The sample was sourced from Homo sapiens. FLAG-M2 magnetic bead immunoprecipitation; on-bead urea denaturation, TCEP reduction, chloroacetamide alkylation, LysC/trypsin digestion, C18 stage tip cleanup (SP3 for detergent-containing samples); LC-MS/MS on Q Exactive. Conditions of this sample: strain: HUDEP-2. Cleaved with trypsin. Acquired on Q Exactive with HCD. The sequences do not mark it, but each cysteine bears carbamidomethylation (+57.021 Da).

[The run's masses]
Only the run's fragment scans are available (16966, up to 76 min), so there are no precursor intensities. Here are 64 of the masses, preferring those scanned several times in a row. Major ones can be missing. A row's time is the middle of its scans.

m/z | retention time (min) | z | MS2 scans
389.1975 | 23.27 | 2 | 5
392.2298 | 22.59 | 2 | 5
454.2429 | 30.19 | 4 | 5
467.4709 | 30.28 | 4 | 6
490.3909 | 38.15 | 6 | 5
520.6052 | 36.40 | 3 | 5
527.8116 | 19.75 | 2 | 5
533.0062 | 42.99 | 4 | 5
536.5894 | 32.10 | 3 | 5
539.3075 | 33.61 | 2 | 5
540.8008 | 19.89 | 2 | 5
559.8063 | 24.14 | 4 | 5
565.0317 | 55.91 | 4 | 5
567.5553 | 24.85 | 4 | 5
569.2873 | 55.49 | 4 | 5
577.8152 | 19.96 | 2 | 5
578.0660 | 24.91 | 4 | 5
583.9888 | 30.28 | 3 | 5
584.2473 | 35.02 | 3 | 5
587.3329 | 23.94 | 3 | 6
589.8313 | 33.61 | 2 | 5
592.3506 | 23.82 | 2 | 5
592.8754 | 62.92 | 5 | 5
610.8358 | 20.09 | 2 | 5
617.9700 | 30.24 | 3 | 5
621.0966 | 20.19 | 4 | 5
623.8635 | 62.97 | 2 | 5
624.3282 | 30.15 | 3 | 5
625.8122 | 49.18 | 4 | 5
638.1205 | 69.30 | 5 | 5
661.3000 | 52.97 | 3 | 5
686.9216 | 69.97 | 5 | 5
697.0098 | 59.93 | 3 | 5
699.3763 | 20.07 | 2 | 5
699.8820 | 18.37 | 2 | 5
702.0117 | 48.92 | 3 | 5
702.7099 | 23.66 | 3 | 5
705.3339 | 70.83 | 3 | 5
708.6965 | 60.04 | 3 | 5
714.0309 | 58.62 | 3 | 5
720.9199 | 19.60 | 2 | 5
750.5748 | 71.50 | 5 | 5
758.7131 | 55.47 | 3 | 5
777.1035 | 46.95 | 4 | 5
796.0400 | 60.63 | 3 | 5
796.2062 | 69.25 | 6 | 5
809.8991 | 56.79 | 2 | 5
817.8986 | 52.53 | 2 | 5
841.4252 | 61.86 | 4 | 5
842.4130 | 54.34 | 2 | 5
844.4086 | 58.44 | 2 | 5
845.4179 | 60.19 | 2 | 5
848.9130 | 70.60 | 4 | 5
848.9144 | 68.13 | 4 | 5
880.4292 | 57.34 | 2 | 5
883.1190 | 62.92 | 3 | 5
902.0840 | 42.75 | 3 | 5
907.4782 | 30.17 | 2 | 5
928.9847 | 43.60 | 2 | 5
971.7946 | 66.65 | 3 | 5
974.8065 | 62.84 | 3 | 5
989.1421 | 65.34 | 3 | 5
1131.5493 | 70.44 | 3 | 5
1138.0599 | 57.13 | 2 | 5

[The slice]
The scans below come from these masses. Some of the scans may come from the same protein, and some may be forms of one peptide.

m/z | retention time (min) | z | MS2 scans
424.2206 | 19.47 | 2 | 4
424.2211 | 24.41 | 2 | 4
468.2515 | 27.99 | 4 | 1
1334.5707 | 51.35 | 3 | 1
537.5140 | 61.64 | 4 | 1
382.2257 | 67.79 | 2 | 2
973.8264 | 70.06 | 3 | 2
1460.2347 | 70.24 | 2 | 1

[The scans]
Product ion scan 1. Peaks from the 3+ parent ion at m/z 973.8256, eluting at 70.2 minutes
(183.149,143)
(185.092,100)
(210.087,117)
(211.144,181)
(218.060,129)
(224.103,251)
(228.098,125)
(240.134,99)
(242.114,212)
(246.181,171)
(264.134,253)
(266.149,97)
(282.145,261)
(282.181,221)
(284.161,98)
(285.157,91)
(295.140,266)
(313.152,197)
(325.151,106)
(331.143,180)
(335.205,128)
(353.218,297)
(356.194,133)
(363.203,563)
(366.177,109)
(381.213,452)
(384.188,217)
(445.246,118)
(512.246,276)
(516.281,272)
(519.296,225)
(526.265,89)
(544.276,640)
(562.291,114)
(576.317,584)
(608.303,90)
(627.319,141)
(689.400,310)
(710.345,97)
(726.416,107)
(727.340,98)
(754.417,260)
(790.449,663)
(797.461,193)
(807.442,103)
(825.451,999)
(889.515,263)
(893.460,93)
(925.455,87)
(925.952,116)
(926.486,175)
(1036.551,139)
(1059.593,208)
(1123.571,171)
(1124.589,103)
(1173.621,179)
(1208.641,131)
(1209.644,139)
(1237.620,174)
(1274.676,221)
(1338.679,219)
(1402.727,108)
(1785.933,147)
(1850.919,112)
Identified fragments: 246.181 y2 | 519.296 y4 | 576.317 y5 | 689.400 y6 | 790.449 y7 | 889.515 y8 | 1036.551 y9 | 1123.571 y10 | 562.291 y10++ | 1237.620 y11 | 1338.679 y12 | 925.455 y18++ | 1173.621 y11-CH4SO | 1274.676 y12-CH4SO | 1402.727 y13-CH4SO | 893.460 y18-CH4SO++ | 228.098 b2-H2O | 325.151 b3-H2O | 608.303 b6-H2O | 224.103 PGS-H2O internal | 242.114 PGS internal | 264.134 PPS-H2O internal | 266.149 PSV-H2O internal | 282.145 PPS internal | 282.181 PLA internal | 284.161 PSV internal | 313.152 APGS internal | 331.143 LGC internal | 381.213 PPSV internal | 384.188 PGSAA internal | 445.246 YPLA internal | 512.246 PGSAAQ internal | 544.276 PPSVY internal | 925.952 y18++ 13C
Top hit: (carb)-TTPPSVYPLAPGSAAQTNSM(ox)VTLGCLVK (confidence 0.35)

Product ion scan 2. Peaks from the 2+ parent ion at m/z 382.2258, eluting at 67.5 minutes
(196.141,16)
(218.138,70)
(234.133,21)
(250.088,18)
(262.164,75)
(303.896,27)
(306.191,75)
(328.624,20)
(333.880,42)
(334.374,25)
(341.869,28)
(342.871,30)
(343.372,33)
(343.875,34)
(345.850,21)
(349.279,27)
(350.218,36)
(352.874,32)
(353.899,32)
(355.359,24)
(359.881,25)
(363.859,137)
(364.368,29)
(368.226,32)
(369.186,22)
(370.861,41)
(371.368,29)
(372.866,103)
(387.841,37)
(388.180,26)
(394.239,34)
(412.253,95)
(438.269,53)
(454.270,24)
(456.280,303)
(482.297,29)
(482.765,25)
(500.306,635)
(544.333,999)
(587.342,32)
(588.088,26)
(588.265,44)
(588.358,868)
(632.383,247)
Identified fragments: none
Top hit: unidentified

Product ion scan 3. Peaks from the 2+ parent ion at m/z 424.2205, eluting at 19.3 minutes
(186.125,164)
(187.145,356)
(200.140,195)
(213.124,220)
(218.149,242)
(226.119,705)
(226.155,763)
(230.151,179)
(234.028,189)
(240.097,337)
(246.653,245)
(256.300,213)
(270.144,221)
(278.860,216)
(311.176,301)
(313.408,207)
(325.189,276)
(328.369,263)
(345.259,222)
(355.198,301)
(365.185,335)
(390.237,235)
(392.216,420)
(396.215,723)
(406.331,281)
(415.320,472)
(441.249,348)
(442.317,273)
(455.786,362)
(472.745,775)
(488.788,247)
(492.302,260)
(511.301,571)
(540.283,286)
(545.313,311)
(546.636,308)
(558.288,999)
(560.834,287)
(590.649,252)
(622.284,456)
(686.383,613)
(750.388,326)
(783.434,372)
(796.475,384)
Identified fragments: 218.149 y2 | 365.185 y3 | 622.284 y5 | 750.388 y6 | 226.155 b2 | 355.198 b3 | 200.140 y2-H2O | 558.288 y5-CH4SO | 686.383 y6-CH4SO
Top hit: PKEQM(ox)AK (confidence 0.98)

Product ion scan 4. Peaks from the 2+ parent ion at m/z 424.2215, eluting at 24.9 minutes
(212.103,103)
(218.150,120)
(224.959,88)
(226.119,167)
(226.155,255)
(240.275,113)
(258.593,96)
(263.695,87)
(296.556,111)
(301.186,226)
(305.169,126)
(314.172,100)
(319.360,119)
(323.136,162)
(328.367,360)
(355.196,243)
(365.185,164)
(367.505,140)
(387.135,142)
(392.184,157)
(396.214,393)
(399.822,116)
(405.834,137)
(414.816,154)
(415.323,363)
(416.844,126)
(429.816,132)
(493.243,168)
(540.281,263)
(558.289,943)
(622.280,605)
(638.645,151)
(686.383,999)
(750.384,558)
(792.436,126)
The same precursor as scan 3, but 6 min later. The peaks in common include that scan's b2, b3, y2, y3, y5 and y6.
Identified fragments: 218.150 y2 | 365.185 y3 | 493.243 y4 | 622.280 y5 | 750.384 y6 | 226.155 b2 | 355.196 b3 | 301.186 y3-CH4SO | 558.289 y5-CH4SO | 686.383 y6-CH4SO
Top hit: PKEQM(ox)AK (confidence 0.99)

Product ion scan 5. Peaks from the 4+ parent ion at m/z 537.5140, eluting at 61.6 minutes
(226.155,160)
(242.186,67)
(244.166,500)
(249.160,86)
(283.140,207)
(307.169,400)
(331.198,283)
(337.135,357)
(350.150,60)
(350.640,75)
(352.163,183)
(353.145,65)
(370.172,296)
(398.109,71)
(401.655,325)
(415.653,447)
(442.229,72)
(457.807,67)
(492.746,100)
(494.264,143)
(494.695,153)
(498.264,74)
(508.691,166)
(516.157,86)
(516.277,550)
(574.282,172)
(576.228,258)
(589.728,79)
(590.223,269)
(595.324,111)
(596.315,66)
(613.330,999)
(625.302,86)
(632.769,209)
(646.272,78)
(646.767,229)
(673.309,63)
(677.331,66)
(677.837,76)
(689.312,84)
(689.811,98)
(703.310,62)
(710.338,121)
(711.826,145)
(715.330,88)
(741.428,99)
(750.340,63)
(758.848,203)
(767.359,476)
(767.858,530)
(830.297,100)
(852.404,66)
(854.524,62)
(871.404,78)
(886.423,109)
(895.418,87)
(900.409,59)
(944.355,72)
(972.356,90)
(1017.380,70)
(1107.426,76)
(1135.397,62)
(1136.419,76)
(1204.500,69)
Identified fragments: none
Top hit: unknown

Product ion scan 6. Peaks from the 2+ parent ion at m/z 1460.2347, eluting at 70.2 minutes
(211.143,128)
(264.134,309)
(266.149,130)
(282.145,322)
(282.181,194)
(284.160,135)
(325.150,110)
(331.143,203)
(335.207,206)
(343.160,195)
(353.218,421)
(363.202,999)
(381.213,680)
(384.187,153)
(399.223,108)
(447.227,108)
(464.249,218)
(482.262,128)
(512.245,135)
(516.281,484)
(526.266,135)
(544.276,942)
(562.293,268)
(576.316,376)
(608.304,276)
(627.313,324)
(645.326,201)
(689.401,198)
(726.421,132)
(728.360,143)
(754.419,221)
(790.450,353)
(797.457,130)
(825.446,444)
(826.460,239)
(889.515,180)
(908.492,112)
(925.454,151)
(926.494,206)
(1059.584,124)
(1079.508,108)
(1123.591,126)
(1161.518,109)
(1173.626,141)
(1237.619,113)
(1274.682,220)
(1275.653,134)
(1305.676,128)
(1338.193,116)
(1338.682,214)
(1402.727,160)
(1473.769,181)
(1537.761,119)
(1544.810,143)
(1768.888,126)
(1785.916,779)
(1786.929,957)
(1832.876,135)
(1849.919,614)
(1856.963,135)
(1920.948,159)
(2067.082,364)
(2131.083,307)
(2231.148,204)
Identified fragments: 576.316 y5 | 689.401 y6 | 790.450 y7 | 889.515 y8 | 1123.591 y10 | 1237.619 y11 | 1338.682 y12 | 1537.761 y14 | 1849.919 y18 | 925.454 y18++ | 1920.948 y19 | 2131.083 y21 | 343.160 b3 | 1059.584 y10-CH4SO | 1173.626 y11-CH4SO | 1274.682 y12-CH4SO | 1402.727 y13-CH4SO | 1473.769 y14-CH4SO | 1544.810 y15-CH4SO | 1785.916 y18-CH4SO | 1832.876 y18-NH3 | 2067.082 y21-CH4SO | 325.150 b3-H2O | 608.304 b6-H2O | 264.134 PPS-H2O internal | 266.149 PSV-H2O internal | 282.145 PPS internal | 282.181 PLA internal | 284.160 PSV internal | 331.143 LGC internal | 381.213 PPSV internal | 384.187 PGSAA internal | 512.245 PGSAAQ internal | 544.276 PPSVY internal | 1786.929 y18-CH4SO 13C
Top hit: (carb)-TTPPSVYPLAPGSAAQTNSM(ox)VTLGCLVK (confidence 0.35)

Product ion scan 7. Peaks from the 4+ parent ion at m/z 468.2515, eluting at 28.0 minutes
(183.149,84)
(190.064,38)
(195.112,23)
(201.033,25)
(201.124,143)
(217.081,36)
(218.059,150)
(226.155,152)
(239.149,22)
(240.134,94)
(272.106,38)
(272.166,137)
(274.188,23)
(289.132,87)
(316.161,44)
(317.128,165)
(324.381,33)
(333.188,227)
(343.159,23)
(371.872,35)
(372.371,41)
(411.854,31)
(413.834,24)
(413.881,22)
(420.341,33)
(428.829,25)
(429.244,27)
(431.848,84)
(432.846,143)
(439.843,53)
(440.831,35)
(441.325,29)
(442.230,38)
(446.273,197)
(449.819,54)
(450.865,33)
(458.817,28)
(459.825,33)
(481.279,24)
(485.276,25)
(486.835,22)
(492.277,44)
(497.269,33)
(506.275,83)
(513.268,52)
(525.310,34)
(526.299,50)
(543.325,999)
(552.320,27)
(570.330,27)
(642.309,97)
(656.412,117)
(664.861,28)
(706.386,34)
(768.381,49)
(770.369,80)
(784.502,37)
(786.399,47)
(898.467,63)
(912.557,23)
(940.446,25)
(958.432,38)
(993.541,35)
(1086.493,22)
Identified fragments: 333.188 y3 | 446.273 y4 | 543.325 y5 | 272.166 y5++ | 656.412 y6 | 784.502 y7 | 912.557 y8 | 664.861 y12++ | 218.059 b2 | 317.128 b3 | 958.432 b9 | 1086.493 b10 | 513.268 b14+++ | 316.161 y3-NH3 | 429.244 y4-NH3 | 525.310 y5-H2O | 526.299 y5-NH3 | 190.064 a2 | 289.132 a3 | 217.081 SE internal | 226.155 PK internal | 442.230 PKSE internal | 642.309 PKSEAE internal
Top hit: CGVPKSEAEQKLPLGTR (confidence 0.99)
Source protein: RNA-binding protein 10 (RBM10, P98175)

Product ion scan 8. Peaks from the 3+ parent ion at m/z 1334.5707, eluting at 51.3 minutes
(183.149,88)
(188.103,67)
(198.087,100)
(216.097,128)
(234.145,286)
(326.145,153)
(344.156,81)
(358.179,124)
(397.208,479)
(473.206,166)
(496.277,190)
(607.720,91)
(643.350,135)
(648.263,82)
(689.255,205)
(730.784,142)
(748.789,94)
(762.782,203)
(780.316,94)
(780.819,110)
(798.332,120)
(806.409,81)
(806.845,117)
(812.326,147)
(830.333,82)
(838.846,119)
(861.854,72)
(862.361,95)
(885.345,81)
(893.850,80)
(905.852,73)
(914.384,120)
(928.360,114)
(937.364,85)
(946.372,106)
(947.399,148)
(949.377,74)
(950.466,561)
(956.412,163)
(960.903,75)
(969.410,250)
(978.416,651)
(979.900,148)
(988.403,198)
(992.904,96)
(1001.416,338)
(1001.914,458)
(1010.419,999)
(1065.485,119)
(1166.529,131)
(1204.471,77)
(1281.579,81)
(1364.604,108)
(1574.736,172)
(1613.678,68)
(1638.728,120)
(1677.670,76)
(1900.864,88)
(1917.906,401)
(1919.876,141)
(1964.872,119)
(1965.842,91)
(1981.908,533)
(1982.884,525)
Identified fragments: none
Top hit: unidentified

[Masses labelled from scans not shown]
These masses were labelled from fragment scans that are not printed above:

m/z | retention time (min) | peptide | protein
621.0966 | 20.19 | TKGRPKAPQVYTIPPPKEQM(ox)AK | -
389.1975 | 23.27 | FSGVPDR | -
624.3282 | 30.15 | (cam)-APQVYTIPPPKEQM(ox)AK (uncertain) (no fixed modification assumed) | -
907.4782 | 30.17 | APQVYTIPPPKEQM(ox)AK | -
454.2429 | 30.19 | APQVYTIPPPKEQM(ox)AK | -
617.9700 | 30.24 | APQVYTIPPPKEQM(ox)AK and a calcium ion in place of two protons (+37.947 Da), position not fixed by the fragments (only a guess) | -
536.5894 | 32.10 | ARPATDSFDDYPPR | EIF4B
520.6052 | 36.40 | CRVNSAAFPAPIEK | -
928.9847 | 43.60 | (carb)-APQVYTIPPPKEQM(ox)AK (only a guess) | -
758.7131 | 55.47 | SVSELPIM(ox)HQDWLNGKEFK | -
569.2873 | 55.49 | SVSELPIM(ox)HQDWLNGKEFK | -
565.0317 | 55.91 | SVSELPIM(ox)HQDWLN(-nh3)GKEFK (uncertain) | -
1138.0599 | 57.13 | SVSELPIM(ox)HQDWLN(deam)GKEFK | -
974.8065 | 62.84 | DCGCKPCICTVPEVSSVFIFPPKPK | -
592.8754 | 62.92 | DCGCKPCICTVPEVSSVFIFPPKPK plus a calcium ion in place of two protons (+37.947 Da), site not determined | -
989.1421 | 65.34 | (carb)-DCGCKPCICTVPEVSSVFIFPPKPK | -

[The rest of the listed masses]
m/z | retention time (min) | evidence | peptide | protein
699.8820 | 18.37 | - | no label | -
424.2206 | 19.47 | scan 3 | PKEQM(ox)AK | -
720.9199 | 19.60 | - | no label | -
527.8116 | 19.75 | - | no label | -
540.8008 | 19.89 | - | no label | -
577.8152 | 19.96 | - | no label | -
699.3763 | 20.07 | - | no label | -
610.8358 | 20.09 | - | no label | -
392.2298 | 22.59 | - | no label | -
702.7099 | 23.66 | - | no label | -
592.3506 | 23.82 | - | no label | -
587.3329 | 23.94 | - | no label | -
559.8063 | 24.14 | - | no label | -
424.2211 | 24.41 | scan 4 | PKEQM(ox)AK | -
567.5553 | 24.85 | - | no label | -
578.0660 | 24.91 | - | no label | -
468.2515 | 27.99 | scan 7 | CGVPKSEAEQKLPLGTR | RBM10
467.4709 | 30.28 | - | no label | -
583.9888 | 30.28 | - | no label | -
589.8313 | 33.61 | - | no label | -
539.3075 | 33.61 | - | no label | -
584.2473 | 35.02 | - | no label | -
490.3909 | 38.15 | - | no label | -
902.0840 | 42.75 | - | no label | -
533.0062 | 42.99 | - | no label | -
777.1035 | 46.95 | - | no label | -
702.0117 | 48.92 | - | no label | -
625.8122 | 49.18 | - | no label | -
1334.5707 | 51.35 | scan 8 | no label | -
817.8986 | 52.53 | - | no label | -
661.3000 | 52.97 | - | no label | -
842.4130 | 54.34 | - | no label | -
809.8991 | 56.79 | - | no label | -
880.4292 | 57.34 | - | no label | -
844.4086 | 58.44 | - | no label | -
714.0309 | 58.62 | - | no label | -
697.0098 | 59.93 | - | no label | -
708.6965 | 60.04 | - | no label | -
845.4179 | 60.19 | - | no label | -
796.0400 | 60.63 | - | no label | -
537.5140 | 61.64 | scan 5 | no label | -
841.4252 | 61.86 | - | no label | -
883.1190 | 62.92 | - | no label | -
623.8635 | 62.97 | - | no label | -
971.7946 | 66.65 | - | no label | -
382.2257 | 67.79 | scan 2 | no label | -
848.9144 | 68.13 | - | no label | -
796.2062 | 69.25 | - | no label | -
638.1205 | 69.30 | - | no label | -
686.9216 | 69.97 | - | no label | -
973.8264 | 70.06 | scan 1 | (carb)-TTPPSVYPLAPGSAAQTNSM(ox)VTLGCLVK (only a guess) | -
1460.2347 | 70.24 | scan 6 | (carb)-TTPPSVYPLAPGSAAQTNSM(ox)VTLGCLVK (only a guess) | -
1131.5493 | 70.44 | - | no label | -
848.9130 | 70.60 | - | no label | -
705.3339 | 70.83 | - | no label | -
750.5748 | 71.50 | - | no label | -